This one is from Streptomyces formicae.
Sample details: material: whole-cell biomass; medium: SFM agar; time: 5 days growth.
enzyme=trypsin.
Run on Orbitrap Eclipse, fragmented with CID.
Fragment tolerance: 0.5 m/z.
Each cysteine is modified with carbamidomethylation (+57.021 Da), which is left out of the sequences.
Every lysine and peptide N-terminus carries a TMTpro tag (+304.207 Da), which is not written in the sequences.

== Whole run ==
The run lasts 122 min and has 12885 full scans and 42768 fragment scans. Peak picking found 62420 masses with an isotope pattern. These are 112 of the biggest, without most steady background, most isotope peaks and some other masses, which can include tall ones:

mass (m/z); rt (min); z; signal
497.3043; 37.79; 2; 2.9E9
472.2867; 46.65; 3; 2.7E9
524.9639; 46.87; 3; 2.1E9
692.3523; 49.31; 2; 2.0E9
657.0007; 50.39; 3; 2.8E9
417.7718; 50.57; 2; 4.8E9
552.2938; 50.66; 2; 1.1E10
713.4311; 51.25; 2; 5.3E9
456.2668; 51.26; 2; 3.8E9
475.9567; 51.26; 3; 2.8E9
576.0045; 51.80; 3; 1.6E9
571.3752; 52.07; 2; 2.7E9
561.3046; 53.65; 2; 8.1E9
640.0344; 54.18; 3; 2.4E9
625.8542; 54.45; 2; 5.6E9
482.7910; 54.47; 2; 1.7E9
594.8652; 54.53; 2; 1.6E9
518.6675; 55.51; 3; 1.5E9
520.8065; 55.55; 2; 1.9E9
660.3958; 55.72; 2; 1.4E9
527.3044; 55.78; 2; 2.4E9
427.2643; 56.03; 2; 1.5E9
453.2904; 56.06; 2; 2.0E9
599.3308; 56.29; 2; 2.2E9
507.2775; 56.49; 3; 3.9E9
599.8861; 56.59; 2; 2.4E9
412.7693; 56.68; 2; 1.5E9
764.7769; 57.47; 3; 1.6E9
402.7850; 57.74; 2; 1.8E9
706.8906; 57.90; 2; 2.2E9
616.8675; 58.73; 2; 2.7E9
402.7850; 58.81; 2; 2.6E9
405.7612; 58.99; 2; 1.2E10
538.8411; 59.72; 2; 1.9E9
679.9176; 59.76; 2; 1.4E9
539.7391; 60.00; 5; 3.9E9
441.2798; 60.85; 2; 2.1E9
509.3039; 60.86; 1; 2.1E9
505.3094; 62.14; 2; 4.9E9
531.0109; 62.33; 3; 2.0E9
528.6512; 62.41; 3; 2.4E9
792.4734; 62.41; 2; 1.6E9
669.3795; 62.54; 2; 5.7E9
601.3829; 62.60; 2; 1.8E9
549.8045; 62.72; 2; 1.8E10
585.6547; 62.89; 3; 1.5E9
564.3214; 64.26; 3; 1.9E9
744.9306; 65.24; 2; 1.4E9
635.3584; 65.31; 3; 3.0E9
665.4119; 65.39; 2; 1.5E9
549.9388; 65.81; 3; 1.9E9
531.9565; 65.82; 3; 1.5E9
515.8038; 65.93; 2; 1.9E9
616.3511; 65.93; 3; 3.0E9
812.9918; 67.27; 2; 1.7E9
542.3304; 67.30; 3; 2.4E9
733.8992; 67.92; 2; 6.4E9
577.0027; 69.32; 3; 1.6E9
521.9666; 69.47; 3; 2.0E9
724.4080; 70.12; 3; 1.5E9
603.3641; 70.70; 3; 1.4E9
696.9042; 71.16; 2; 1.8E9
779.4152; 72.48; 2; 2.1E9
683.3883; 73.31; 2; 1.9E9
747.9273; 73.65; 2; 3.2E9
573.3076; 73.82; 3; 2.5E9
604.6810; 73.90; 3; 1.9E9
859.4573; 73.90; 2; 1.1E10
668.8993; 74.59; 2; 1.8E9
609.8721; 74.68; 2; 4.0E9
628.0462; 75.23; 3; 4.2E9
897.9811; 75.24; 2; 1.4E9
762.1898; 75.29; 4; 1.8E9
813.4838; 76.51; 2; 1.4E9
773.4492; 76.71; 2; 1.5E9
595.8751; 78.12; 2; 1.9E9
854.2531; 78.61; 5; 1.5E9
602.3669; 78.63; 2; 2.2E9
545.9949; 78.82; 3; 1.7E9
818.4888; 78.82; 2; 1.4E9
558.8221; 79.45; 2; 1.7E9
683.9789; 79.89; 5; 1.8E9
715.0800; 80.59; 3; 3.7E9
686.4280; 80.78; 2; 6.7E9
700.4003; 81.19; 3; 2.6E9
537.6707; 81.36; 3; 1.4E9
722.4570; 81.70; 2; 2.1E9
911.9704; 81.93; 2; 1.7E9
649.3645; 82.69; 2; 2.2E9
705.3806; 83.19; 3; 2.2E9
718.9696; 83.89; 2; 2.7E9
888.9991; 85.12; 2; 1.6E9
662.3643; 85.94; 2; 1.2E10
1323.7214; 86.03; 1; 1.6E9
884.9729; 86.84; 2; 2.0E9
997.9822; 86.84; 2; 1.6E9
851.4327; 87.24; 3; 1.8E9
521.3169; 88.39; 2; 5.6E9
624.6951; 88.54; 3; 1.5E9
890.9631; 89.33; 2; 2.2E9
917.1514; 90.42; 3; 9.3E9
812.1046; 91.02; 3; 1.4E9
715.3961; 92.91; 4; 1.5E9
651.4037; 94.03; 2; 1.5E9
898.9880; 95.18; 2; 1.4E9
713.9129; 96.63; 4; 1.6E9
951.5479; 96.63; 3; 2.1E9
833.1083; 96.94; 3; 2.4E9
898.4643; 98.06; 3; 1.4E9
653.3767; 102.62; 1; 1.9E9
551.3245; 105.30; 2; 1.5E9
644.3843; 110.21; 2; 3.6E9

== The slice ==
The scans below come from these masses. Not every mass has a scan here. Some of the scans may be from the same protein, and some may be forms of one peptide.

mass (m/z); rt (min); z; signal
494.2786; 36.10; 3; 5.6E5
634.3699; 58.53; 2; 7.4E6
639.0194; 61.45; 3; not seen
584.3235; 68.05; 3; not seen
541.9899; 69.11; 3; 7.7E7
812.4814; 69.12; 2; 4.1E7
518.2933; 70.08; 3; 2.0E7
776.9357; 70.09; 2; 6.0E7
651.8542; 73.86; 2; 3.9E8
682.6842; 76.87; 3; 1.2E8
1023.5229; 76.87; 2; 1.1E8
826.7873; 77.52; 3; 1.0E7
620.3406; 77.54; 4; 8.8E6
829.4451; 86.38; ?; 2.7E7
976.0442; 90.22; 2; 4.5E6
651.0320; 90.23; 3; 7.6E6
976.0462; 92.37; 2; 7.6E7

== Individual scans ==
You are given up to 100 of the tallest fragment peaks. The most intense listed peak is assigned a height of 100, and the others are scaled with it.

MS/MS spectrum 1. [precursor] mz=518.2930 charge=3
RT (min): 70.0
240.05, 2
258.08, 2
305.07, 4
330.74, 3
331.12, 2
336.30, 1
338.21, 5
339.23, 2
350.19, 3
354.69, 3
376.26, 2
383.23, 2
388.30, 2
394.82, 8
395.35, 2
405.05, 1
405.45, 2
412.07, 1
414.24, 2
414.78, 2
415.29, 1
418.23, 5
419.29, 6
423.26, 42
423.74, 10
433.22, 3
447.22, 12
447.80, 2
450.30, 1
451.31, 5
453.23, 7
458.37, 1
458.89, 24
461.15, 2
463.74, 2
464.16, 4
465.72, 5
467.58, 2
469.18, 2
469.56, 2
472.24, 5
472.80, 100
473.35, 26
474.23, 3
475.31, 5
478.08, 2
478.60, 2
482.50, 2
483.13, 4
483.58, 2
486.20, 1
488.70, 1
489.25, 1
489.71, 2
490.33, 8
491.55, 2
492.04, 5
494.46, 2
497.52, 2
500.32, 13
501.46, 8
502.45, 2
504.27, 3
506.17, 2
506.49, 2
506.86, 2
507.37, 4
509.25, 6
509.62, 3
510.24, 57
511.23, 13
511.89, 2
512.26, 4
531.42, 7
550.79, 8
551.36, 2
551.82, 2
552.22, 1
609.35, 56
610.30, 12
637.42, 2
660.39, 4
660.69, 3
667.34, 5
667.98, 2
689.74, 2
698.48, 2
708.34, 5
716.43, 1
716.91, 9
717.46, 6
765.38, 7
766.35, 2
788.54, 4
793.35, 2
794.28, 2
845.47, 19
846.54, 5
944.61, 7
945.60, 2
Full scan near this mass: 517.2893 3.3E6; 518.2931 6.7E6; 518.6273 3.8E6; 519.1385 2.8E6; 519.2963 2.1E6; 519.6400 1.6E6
Ions assigned: y2 +YR (338.21); y3 +D (453.23); y4 +G (510.24); y5 +V (609.35); y6 +V (708.34); y6++ (354.69); y7 +G (765.38); y8++ +Q (447.22); b1 +L (418.23); b2 +I (531.42); b3 +E (660.39); b4 +Q (788.54); b5 +G (845.47); b5++ (423.26); b6 +V (944.61); b6++ (472.80); y4 M+1 (511.23); y5 M+1 (610.30); y7 M+1 (766.35); b5 M+1 (846.54); b6 M+1 (945.60)
Candidate: LIEQGVVGDYR
How sure: 0.99
Protein: Kynureninase (kynU, A0A291QCQ2)

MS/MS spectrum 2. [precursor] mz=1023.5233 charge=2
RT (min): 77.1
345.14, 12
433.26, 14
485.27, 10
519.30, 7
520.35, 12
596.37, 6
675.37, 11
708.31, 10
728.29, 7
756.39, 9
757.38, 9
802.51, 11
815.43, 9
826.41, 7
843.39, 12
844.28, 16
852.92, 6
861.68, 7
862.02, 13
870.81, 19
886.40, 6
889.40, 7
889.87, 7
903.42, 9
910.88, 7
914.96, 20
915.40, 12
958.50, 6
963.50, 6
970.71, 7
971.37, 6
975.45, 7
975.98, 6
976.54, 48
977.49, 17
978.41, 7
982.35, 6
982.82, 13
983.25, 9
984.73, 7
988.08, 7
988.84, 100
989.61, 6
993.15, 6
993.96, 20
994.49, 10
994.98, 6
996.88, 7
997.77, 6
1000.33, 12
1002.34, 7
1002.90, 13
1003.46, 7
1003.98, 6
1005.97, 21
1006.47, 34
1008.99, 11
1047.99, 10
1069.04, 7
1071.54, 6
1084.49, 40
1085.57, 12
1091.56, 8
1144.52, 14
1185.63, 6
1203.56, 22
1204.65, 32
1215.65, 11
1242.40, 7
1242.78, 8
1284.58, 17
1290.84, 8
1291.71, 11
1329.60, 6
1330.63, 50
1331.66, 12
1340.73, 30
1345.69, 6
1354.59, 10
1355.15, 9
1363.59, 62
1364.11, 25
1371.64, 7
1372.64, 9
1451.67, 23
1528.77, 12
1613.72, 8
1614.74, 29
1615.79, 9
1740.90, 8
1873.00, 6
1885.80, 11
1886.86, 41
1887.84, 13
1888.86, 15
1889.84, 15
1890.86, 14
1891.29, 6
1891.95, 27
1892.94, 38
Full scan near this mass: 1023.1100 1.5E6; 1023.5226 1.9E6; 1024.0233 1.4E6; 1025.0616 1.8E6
Ions assigned: y5 (519.30); y7 +GV (675.37); y12 (1203.56); y13 +S (1290.84); y15 +YC (1613.72); b1 +Q (433.26); b2 +Y (596.37); b3 +C (756.39); b4 +S (843.39); b7 +PGF (1144.52); b9 +NL (1371.64); y12-H2O (1185.63); b4-NH3 (826.41); b9-NH3 (1354.59); a3 (728.29); a4 (815.43)
Candidate: QYCSPGFNLGVGSLSR
How sure: 0.90
Protein: Protein containing aminopeptidase domain (KY5_0152c, A0A291Q0F9)

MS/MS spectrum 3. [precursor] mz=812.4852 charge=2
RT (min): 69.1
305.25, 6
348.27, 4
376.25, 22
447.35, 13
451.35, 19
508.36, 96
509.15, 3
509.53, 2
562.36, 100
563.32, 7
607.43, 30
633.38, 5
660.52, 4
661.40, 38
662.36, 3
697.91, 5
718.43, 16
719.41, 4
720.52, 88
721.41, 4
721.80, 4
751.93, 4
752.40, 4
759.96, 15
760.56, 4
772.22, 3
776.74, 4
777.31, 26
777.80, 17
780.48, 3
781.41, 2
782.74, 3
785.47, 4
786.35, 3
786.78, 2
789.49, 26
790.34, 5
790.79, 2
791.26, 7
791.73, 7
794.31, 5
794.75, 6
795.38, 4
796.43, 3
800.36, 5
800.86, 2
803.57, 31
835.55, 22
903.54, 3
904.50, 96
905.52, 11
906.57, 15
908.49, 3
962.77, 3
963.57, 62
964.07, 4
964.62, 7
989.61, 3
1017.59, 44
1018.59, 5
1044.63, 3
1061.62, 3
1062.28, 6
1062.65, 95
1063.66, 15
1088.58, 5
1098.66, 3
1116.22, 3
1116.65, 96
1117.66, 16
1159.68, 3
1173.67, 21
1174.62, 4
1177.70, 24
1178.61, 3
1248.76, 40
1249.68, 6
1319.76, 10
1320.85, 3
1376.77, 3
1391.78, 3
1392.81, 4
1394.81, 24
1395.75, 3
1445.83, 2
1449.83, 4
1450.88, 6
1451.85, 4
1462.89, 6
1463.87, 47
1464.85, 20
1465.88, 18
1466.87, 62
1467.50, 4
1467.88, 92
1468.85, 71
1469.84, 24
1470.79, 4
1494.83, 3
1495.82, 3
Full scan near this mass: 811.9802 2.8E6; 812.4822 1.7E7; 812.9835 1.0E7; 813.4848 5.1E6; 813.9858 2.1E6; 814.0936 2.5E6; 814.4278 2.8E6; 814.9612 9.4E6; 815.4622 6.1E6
Ions assigned: y1 +K (451.35); y2 +G (508.36); y3 +V (607.43); y4 +L (720.52); y5 +D (835.55); y6 +A (906.57); y7 +G (963.57); y8 +V (1062.65); y9 +D (1177.70); y10 +A (1248.76); b1 +A (376.25); b2 +A (447.35); b3 +D (562.36); b4 +V (661.40); b5 +G (718.43); b6 +A (789.49); b7 +D (904.50); b8 +L (1017.59); b9 +V (1116.65); b10 +G (1173.67); y8-H2O (1044.63); y9-H2O (1159.68); b9-H2O (1098.66); a1 (348.27); a4 (633.38); a8 (989.61); p-H2O++ (803.57); b3 M+1 (563.32); b4 M+1 (662.36); b5 M+1 (719.41); y4 M+1 (721.41); b6 M+1 (790.34); b7 M+1 (905.52); b8 M+1 (1018.59); y8 M+1 (1063.66); b9 M+1 (1117.66); b10 M+1 (1174.62); y9 M+1 (1178.61); y10 M+1 (1249.68)
Candidate: AADVGADLVGK
How sure: 0.99
Protein: K(+)-insensitive pyrophosphate-energized proton pump (hppA, A0A291QC56)

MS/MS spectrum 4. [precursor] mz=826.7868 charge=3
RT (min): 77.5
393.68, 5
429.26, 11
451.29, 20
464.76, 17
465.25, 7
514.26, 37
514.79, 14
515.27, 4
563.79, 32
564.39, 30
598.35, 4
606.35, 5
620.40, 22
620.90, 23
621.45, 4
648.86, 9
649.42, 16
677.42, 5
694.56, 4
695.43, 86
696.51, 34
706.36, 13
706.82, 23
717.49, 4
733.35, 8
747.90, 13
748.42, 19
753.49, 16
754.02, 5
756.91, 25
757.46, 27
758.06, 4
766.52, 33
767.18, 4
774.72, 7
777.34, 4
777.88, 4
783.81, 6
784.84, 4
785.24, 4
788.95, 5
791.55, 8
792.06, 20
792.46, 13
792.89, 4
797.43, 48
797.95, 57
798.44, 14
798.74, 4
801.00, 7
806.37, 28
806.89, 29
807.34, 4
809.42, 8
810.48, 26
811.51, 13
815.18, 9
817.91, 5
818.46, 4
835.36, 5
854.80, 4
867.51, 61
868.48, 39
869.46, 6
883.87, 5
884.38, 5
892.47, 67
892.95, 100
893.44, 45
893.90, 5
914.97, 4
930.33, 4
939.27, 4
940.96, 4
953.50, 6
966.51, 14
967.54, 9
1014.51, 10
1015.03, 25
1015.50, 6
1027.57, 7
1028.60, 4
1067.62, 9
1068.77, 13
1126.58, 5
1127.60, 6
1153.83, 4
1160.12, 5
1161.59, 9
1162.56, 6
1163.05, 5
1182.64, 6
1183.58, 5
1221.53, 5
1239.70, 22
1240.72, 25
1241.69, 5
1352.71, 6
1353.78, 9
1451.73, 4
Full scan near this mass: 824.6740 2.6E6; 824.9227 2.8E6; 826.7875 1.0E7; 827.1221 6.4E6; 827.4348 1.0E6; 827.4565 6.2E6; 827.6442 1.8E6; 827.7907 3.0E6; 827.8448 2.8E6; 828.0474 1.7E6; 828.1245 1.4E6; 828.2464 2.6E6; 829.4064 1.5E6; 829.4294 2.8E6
Ions assigned: y1 +K (451.29); y2 +F (598.35); y3 +P (695.43); y4 +D (810.48); y5 +G (867.51); y6 +V (966.51); y7 +T (1067.62); y8 +D (1182.64); y10 +IG (1352.71); y11 +V (1451.73); b5++ (393.68); b6++ +A (429.26); b7++ +A (464.76); b8 +V (1027.57); b8++ (514.26); b9 +V (1126.58); b9++ (563.79); b11++ +IG (648.86); b12++ +D (706.36); b13++ +T (756.91); b14++ +V (806.89); b16++ +GD (892.95); b17++ +P (940.96); b18++ +F (1014.51); y4-H2O (792.46); b13-H2O++ (747.90); b14-H2O++ (797.43); b10++ or y9++ (620.40); y9 or b10 (1239.70); y3 M+1 (696.51); y5 M+1 (868.48); y6 M+1 (967.54); b8 M+1 (1028.60); y8 M+1 (1183.58)
Candidate: GSEAHAAVVIGDTVGDPFK
How sure: 0.99
Protein: K(+)-insensitive pyrophosphate-energized proton pump (hppA, A0A291QC56)

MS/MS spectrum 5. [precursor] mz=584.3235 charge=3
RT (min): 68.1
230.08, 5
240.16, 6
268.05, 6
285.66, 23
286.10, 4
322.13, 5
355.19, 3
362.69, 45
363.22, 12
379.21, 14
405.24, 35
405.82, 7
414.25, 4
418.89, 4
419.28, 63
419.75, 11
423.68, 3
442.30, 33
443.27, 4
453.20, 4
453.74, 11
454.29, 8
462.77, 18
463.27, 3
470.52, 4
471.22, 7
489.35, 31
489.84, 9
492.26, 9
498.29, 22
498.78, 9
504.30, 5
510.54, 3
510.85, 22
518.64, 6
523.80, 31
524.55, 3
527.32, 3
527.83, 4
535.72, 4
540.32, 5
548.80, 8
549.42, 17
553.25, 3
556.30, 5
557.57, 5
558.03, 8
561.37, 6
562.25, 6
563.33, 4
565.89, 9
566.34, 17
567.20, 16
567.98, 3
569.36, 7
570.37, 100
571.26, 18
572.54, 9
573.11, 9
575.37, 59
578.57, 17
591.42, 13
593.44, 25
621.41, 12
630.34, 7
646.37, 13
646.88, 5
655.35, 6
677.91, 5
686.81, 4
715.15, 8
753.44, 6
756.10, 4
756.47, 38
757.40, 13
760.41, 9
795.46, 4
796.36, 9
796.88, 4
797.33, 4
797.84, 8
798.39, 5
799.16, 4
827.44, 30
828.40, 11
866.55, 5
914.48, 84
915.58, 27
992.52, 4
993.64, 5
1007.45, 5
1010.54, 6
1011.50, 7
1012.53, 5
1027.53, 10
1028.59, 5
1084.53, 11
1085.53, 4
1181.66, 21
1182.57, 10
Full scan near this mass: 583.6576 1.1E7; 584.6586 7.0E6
Ions assigned: y2 +FR (322.13); y3 +G (379.21); y4 +I (492.26); y5 +T (593.44); y6 +Y (756.47); y7 +A (827.44); y8 +S (914.48); y9 +I (1027.53); y10 +G (1084.53); y11 +P (1181.66); y11++ (591.42); y12++ +Q (655.35); b1 +H (442.30); b2 +Q (570.37); b2++ (285.66); b4++ +PG (362.69); b5++ +I (419.28); b6++ +S (462.77); b7++ +A (498.29); b9++ +YT (630.34); y5-H2O (575.37); y7-H2O++ (405.24); y12-H2O++ (646.37); b6-H2O++ (453.74); b7-H2O++ (489.35); b9-H2O++ (621.41); p-H2O+++ (578.57); b1 M+1 (443.27); b2 M+1 (571.26); y6 M+1 (757.40); y7 M+1 (828.40); y8 M+1 (915.58); y9 M+1 (1028.59); y10 M+1 (1085.53); y11 M+1 (1182.57)
Candidate: HQPGISAYTIGFR
How sure: 0.99
Protein: asparagine synthase (glutamine-hydrolyzing) (KY5_0162c, A0A291Q0G2)

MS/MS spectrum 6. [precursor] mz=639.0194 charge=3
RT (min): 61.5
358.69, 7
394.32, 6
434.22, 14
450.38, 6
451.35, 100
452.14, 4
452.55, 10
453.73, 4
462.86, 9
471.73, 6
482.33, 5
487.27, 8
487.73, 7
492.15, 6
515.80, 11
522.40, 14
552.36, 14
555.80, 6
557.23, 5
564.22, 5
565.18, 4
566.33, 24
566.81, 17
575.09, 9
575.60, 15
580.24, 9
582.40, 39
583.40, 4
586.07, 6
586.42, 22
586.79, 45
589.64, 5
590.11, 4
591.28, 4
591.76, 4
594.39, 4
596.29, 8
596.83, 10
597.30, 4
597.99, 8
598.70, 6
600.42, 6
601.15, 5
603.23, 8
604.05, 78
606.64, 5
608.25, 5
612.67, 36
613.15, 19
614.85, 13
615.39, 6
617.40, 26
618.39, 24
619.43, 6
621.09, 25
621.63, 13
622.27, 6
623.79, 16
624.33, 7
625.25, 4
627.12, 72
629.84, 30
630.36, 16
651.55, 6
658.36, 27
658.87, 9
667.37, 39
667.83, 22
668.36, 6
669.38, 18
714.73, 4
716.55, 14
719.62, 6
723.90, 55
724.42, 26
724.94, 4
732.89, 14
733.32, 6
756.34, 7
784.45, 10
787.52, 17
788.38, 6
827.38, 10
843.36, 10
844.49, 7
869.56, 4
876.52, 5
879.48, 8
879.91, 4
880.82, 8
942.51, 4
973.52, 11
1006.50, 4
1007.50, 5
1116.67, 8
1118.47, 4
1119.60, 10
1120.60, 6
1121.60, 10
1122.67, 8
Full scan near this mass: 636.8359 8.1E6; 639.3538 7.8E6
Ions assigned: y1 +K (451.35); y2 +M (582.40); y3 +S (669.38); y4 +D (784.45); y6 +GT (942.51); y9++ +AGE (600.42); b4 (716.55); b5 +A (787.52); b7 +GE (973.52); b8++ +G (515.80); b9++ +T (566.33); b10++ +D (623.79); b11++ +S (667.37); b10-H2O++ (614.85); b12-H2O++ (723.90); a3 (617.40); b12++ or y12-H2O++ (732.89); y2 M+1 (583.40); b5 M+1 (788.38)
Candidate: QVLAAGEGTDSMK
How sure: 0.99
Protein: K(+)-insensitive pyrophosphate-energized proton pump (hppA, A0A291QC56)

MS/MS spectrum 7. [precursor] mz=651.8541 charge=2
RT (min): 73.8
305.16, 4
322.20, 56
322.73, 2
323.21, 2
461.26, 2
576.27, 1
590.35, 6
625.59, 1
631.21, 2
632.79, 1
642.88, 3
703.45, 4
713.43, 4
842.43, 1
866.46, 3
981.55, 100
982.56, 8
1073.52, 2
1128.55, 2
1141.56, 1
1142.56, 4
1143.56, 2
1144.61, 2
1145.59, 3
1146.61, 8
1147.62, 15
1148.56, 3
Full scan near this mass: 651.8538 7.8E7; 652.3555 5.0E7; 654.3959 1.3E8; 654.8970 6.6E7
Ions assigned: y2 +FR (322.20); y5 +LYD (713.43); b3 +GVE (590.35); b4 +L (703.45); b5 +Y (866.46); b6 +D (981.55); b7 +F (1128.55); y2-NH3 (305.16); p-H2O++ (642.88); b6 M+1 (982.56)
Candidate: GVELYDFR
How sure: 0.99
Protein: Secreted protein (KY5_3471c, A0A291Q9W5)

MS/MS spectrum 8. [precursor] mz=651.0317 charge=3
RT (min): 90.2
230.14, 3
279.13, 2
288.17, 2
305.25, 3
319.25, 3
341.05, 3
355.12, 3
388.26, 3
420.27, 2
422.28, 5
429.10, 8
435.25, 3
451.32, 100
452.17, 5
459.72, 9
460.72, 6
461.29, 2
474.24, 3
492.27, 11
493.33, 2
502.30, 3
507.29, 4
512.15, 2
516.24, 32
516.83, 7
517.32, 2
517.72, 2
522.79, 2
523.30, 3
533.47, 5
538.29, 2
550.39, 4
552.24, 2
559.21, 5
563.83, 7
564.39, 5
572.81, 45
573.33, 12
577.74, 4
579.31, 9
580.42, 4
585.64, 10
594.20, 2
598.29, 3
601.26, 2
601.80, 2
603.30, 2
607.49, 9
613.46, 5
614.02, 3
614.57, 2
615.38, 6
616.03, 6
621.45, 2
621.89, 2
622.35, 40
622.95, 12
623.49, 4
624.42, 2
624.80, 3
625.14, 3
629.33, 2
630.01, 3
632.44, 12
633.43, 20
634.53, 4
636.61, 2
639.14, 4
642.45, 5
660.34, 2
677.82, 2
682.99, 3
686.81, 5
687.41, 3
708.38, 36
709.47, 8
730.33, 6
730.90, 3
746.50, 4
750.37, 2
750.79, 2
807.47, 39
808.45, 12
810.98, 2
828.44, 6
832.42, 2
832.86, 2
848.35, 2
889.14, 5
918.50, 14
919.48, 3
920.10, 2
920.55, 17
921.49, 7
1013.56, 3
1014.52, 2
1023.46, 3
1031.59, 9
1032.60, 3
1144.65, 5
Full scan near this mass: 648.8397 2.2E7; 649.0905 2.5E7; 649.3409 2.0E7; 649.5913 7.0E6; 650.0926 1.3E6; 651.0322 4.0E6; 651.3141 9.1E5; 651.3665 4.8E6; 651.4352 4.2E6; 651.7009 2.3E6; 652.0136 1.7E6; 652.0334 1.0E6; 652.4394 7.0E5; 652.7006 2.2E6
Ions assigned: y2 +LR (288.17); y3 +F (435.25); y4 +G (492.27); y5 +S (579.31); y6 +E (708.38); y7 +V (807.47); y8 +L (920.55); y11++ +DGL (603.30); y12++ +N (660.34); b2 +EV (533.47); b3 +V (632.44); b4 +N (746.50); b6 +DG (918.50); b6++ (459.72); b7 +L (1031.59); b7++ (516.24); b8 +L (1144.65); b8++ (572.81); b9++ +V (622.35); b13++ (832.42); b7-H2O (1013.56); y4 M+1 (493.33); y5 M+1 (580.42); y6 M+1 (709.47); y7 M+1 (808.45); b6 M+1 (919.48); y8 M+1 (921.49); b7 M+1 (1032.60)
Candidate: EVVNDGLLVESGFLR
How sure: 0.99
Protein: asparagine synthase (glutamine-hydrolyzing) (KY5_0162c, A0A291Q0G2)

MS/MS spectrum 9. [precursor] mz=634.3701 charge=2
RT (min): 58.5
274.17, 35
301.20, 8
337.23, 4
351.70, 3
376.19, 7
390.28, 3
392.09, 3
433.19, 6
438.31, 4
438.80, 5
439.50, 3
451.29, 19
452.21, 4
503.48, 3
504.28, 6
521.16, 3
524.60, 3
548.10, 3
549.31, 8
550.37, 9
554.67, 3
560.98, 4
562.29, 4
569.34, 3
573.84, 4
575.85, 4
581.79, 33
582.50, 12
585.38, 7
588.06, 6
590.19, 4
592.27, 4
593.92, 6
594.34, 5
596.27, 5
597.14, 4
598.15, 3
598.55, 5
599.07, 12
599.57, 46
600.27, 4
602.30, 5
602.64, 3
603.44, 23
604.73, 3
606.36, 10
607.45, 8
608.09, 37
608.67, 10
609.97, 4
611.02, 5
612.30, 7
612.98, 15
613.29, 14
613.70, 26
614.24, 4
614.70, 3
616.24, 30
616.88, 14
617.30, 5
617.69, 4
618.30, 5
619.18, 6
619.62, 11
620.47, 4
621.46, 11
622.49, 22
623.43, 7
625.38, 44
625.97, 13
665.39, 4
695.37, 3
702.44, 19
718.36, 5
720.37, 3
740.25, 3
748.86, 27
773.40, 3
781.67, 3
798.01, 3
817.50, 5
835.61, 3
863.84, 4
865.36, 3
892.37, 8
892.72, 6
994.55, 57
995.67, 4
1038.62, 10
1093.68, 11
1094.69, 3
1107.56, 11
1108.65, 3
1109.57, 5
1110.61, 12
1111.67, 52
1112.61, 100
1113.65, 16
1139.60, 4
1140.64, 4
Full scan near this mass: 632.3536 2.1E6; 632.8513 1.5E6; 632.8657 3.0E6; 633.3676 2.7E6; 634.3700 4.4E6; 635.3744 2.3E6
Ions assigned: y2 +VR (274.17); y5 +VYE (665.39); b1 +A (376.19); b2 +G (433.19); b3 +A (504.28); b4 +V (603.44); b5 +V (702.44); b7 +YE (994.55); b8 +V (1093.68); y4-NH3 (549.31); y7-H2O (817.50); b4-H2O (585.38); p-H2O++ (625.38); b7 M+1 (995.67); b8 M+1 (1094.69)
Candidate: AGAVVYEVR
How sure: 0.99
Protein: K(+)-insensitive pyrophosphate-energized proton pump (hppA, A0A291QC56)

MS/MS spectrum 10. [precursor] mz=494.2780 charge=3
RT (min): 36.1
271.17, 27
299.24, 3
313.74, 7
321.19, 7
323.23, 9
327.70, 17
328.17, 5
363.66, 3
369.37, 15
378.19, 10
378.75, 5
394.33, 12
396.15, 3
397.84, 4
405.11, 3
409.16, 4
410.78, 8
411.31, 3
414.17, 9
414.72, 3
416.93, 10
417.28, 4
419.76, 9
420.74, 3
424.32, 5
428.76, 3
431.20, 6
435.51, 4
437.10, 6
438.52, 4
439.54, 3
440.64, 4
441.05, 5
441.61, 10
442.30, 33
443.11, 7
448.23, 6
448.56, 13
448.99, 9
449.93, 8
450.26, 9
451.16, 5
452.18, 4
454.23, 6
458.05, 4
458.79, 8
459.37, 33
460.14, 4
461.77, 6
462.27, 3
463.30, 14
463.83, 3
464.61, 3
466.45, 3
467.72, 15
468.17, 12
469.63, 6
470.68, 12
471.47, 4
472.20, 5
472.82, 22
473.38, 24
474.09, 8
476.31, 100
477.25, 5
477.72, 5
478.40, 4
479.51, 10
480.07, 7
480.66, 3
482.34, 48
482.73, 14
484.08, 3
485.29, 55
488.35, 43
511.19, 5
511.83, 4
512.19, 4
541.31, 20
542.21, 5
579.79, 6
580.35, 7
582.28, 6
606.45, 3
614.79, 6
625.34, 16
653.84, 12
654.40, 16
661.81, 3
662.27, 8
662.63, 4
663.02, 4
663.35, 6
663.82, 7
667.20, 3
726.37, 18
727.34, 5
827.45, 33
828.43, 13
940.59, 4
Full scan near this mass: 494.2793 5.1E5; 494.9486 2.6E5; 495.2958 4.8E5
Ions assigned: y3 +RPH (409.16); y5 +SE (625.34); y6 +T (726.37); y7 +T (827.45); y8 +L (940.59); y8++ (470.68); b1 +H (442.30); b2 +V (541.31); b2++ (271.17); b3 +L (654.40); b3++ (327.70); b4++ +T (378.19); b5-H2O++ (419.76); b6-H2O++ (463.30); p-H2O+++ (488.35); b1 M+1 (443.11); b2 M+1 (542.21); y6 M+1 (727.34); y7 M+1 (828.43)
Candidate: HVLTTSERPH
How sure: 0.99
Protein: Protein containing aminopeptidase domain (KY5_0152c, A0A291Q0F9)

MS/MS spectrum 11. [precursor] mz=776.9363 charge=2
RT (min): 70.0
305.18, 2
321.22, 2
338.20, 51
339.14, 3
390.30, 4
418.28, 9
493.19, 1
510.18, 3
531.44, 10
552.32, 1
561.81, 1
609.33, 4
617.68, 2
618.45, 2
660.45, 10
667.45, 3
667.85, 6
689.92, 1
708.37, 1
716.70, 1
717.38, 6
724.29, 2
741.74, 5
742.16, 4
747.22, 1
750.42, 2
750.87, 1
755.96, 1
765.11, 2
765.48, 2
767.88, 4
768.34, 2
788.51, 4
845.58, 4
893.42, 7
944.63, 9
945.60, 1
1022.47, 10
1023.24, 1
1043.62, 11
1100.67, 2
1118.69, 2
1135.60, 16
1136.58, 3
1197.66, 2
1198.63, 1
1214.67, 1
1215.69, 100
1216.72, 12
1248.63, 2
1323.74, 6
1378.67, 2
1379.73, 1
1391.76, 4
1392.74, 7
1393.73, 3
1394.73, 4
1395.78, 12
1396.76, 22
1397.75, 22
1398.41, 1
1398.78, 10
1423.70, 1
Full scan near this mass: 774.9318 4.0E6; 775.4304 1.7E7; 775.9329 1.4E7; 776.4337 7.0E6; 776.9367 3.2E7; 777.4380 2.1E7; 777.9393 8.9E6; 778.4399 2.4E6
Same neutral mass as scan 1, at another charge and at about the same time. The peaks in common include scan 1's b2, b3, b4, b5, b6, y2, y4 and y5.
Ions assigned: y2 +YR (338.20); y4 +GD (510.18); y5 +V (609.33); y8 +QGV (893.42); y9 +E (1022.47); y10 +I (1135.60); b1 +L (418.28); b2 +I (531.44); b3 +E (660.45); b4 +Q (788.51); b5 +G (845.58); b6 +V (944.63); b7 +V (1043.62); b8 +G (1100.67); b9 +D (1215.69); b10 +Y (1378.67); y2-NH3 (321.22); y10-NH3 (1118.69); b9-H2O (1197.66); a1 (390.30); p-H2O++ (767.88); b6 M+1 (945.60); y10 M+1 (1136.58); b9 M+1 (1216.72); b10 M+1 (1379.73)
Candidate: LIEQGVVGDYR
How sure: 0.99
Protein: Kynureninase (kynU, A0A291QCQ2)

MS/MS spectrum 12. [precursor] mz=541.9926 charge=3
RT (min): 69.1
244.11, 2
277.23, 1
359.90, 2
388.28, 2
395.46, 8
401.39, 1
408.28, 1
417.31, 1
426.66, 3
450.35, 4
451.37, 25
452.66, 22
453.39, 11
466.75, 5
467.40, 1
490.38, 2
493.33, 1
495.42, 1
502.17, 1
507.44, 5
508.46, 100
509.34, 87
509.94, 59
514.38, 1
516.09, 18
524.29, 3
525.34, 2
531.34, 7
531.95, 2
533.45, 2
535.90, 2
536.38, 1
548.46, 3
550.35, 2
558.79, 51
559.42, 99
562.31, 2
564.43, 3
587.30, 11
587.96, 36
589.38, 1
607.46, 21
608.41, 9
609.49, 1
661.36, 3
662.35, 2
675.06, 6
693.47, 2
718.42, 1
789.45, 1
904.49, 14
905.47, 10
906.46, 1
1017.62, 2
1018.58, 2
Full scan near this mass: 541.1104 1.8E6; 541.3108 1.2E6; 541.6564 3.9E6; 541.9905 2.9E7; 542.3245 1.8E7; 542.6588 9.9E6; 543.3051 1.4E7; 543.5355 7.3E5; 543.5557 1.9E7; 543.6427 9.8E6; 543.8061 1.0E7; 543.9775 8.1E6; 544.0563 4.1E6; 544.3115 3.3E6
The same neutral mass as scan 3, in a different charge state and at about the same time. The peaks in common include that scan's b4, b5, b6, b7, b8, y1, y2 and y3.
Ions assigned: y1 +K (451.37); y2 +G (508.46); y3 +V (607.46); b4 (661.36); b5 +G (718.42); b5++ (359.90); b6 +A (789.45); b6++ (395.46); b7 +D (904.49); b7++ (452.66); b8 +L (1017.62); b9++ +V (558.79); b10++ +G (587.30); y2-H2O (490.38); y3 M+1 (608.41); b7 M+1 (905.47)
Candidate: AADVGADLVGK
How sure: 0.99
Protein: K(+)-insensitive pyrophosphate-energized proton pump (hppA, A0A291QC56)

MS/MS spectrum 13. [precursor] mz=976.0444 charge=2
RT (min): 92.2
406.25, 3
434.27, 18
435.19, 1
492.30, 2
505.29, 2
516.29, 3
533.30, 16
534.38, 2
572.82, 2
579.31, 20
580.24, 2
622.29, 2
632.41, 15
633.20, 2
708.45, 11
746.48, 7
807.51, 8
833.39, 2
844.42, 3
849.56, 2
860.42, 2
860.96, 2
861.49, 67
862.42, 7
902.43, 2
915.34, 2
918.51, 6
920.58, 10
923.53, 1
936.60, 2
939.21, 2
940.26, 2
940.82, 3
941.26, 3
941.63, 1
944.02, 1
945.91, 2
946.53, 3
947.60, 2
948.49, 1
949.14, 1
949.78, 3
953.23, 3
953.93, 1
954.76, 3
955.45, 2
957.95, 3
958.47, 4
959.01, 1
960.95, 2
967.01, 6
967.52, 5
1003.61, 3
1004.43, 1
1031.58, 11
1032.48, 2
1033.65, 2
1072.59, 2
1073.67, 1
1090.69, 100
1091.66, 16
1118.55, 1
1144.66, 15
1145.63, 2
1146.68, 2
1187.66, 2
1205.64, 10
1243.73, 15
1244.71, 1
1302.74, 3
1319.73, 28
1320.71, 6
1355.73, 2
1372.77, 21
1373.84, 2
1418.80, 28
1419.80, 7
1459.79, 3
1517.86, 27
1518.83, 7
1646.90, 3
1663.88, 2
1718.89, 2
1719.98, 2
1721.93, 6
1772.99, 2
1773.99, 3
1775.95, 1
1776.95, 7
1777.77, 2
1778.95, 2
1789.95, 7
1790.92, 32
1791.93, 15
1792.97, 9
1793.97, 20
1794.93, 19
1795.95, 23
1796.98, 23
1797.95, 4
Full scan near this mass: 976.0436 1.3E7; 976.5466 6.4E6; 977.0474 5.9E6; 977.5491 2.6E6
Same neutral mass as scan 8, in a different charge state, but 2 min later. Recurring here: scan 8's b6, b7, b8, y4, y5, y6, y7 and y8.
Ions assigned: y4 (492.30); y5 +S (579.31); y6 +E (708.45); y7 +V (807.51); y8 +L (920.58); y9 +L (1033.65); y10 +G (1090.69); y11 +D (1205.64); y12 +N (1319.73); y13 +V (1418.80); y14 +V (1517.86); b1 +E (434.27); b2 +V (533.30); b3 +V (632.41); b4 +N (746.48); b5 +D (861.49); b6 +G (918.51); b7 +L (1031.58); b8 +L (1144.66); b9 +V (1243.73); b10 +E (1372.77); b11 +S (1459.79); b13 +GF (1663.88); b14 +L (1776.95); y10-H2O (1072.59); y11-H2O (1187.66); y12-NH3 (1302.74); b5-NH3 (844.42); b13-NH3 (1646.90); a1 (406.25); a2 (505.29); a7 (1003.61); b2 M+1 (534.38); y5 M+1 (580.24); b5 M+1 (862.42); b7 M+1 (1032.48); y10 M+1 (1091.66); b8 M+1 (1145.63); b9 M+1 (1244.71); y12 M+1 (1320.71); b10 M+1 (1373.84); y13 M+1 (1419.80); y14 M+1 (1518.83); b14 M+1 (1777.77)
Candidate: EVVNDGLLVESGFLR
How sure: 0.99
Protein: asparagine synthase (glutamine-hydrolyzing) (KY5_0162c, A0A291Q0G2)

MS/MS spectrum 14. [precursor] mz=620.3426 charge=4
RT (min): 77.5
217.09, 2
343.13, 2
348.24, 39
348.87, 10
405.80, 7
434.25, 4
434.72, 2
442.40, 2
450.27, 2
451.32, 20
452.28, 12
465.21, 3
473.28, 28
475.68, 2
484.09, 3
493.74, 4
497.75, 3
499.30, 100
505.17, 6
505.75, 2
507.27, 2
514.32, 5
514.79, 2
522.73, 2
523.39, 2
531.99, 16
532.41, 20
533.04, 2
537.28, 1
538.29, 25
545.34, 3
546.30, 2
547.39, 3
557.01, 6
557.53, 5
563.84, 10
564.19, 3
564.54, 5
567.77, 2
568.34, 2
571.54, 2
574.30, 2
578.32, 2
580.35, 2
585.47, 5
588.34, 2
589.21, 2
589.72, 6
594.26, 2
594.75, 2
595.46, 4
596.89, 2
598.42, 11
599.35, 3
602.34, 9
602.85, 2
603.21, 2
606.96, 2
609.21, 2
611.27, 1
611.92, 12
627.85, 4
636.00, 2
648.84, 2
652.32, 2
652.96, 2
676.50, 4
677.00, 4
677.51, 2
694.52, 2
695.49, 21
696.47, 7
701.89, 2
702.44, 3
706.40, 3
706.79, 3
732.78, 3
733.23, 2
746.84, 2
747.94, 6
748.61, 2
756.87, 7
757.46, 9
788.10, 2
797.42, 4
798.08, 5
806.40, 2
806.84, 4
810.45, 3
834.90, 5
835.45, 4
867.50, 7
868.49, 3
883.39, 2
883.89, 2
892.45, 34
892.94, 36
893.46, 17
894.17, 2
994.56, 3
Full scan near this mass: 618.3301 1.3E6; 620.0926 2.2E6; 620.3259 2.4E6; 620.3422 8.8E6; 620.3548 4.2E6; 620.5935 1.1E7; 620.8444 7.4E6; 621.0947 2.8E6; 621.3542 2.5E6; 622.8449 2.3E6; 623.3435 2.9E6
Same neutral mass as scan 4, at another charge and at about the same time. Recurring here: that scan's b9++, b16++, y1, y2, y3, y4 and y5.
Ions assigned: y1 +K (451.32); y2 +F (598.42); y3 +P (695.49); y3++ (348.24); y4 +D (810.45); y5 +G (867.50); b3 +GSE (578.32); b9++ (563.84); b16++ (892.94); y2 M+1 (599.35); y3 M+1 (696.47); y5 M+1 (868.49)
Candidate: GSEAHAAVVIGDTVGDPFK
How sure: 0.99
Protein: K(+)-insensitive pyrophosphate-energized proton pump (hppA, A0A291QC56)

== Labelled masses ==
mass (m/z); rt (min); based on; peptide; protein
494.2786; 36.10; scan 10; HVLTTSERPH; Protein containing aminopeptidase domain (A0A291Q0F9)
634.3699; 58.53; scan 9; AGAVVYEVR; hppA
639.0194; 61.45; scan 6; QVLAAGEGTDSMK; hppA
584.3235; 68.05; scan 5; HQPGISAYTIGFR; asparagine synthase (glutamine-hydrolyzing) (A0A291Q0G2)
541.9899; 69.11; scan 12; AADVGADLVGK; hppA
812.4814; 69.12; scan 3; AADVGADLVGK; hppA
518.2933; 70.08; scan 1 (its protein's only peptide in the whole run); LIEQGVVGDYR; kynU (rests on one peptide)
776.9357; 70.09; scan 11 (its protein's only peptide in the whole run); LIEQGVVGDYR; kynU (rests on one peptide)
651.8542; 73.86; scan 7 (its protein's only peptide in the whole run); GVELYDFR; Secreted protein (A0A291Q9W5) (rests on one peptide)
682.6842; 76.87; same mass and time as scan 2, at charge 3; QYCSPGFNLGVGSLSR; Protein containing aminopeptidase domain (A0A291Q0F9)
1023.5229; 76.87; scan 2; QYCSPGFNLGVGSLSR; Protein containing aminopeptidase domain (A0A291Q0F9)
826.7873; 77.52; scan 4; GSEAHAAVVIGDTVGDPFK; hppA
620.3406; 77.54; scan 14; GSEAHAAVVIGDTVGDPFK; hppA
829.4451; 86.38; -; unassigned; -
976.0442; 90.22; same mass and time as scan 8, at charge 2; EVVNDGLLVESGFLR; asparagine synthase (glutamine-hydrolyzing) (A0A291Q0G2)
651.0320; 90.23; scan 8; EVVNDGLLVESGFLR; asparagine synthase (glutamine-hydrolyzing) (A0A291Q0G2)
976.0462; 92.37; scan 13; EVVNDGLLVESGFLR; asparagine synthase (glutamine-hydrolyzing) (A0A291Q0G2)

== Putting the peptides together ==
- Scans 2 and 10: 2 peptides of Protein containing aminopeptidase domain (KY5_0152c, A0A291Q0F9). These scans cover residues 267-276 and 290-305 of its 424 residues.
- Scans 3, 4, 6, 9, 12 and 14: 4 peptides of K(+)-insensitive pyrophosphate-energized proton pump (hppA, A0A291QC56). These scans cover residues 49-61, 223-233, 594-602 and 699-717 of its 800 residues.
- Scans 5, 8 and 13: 2 peptides of asparagine synthase (glutamine-hydrolyzing) (KY5_0162c, A0A291Q0G2). These scans cover residues 280-292 and 583-597 of its 641 residues.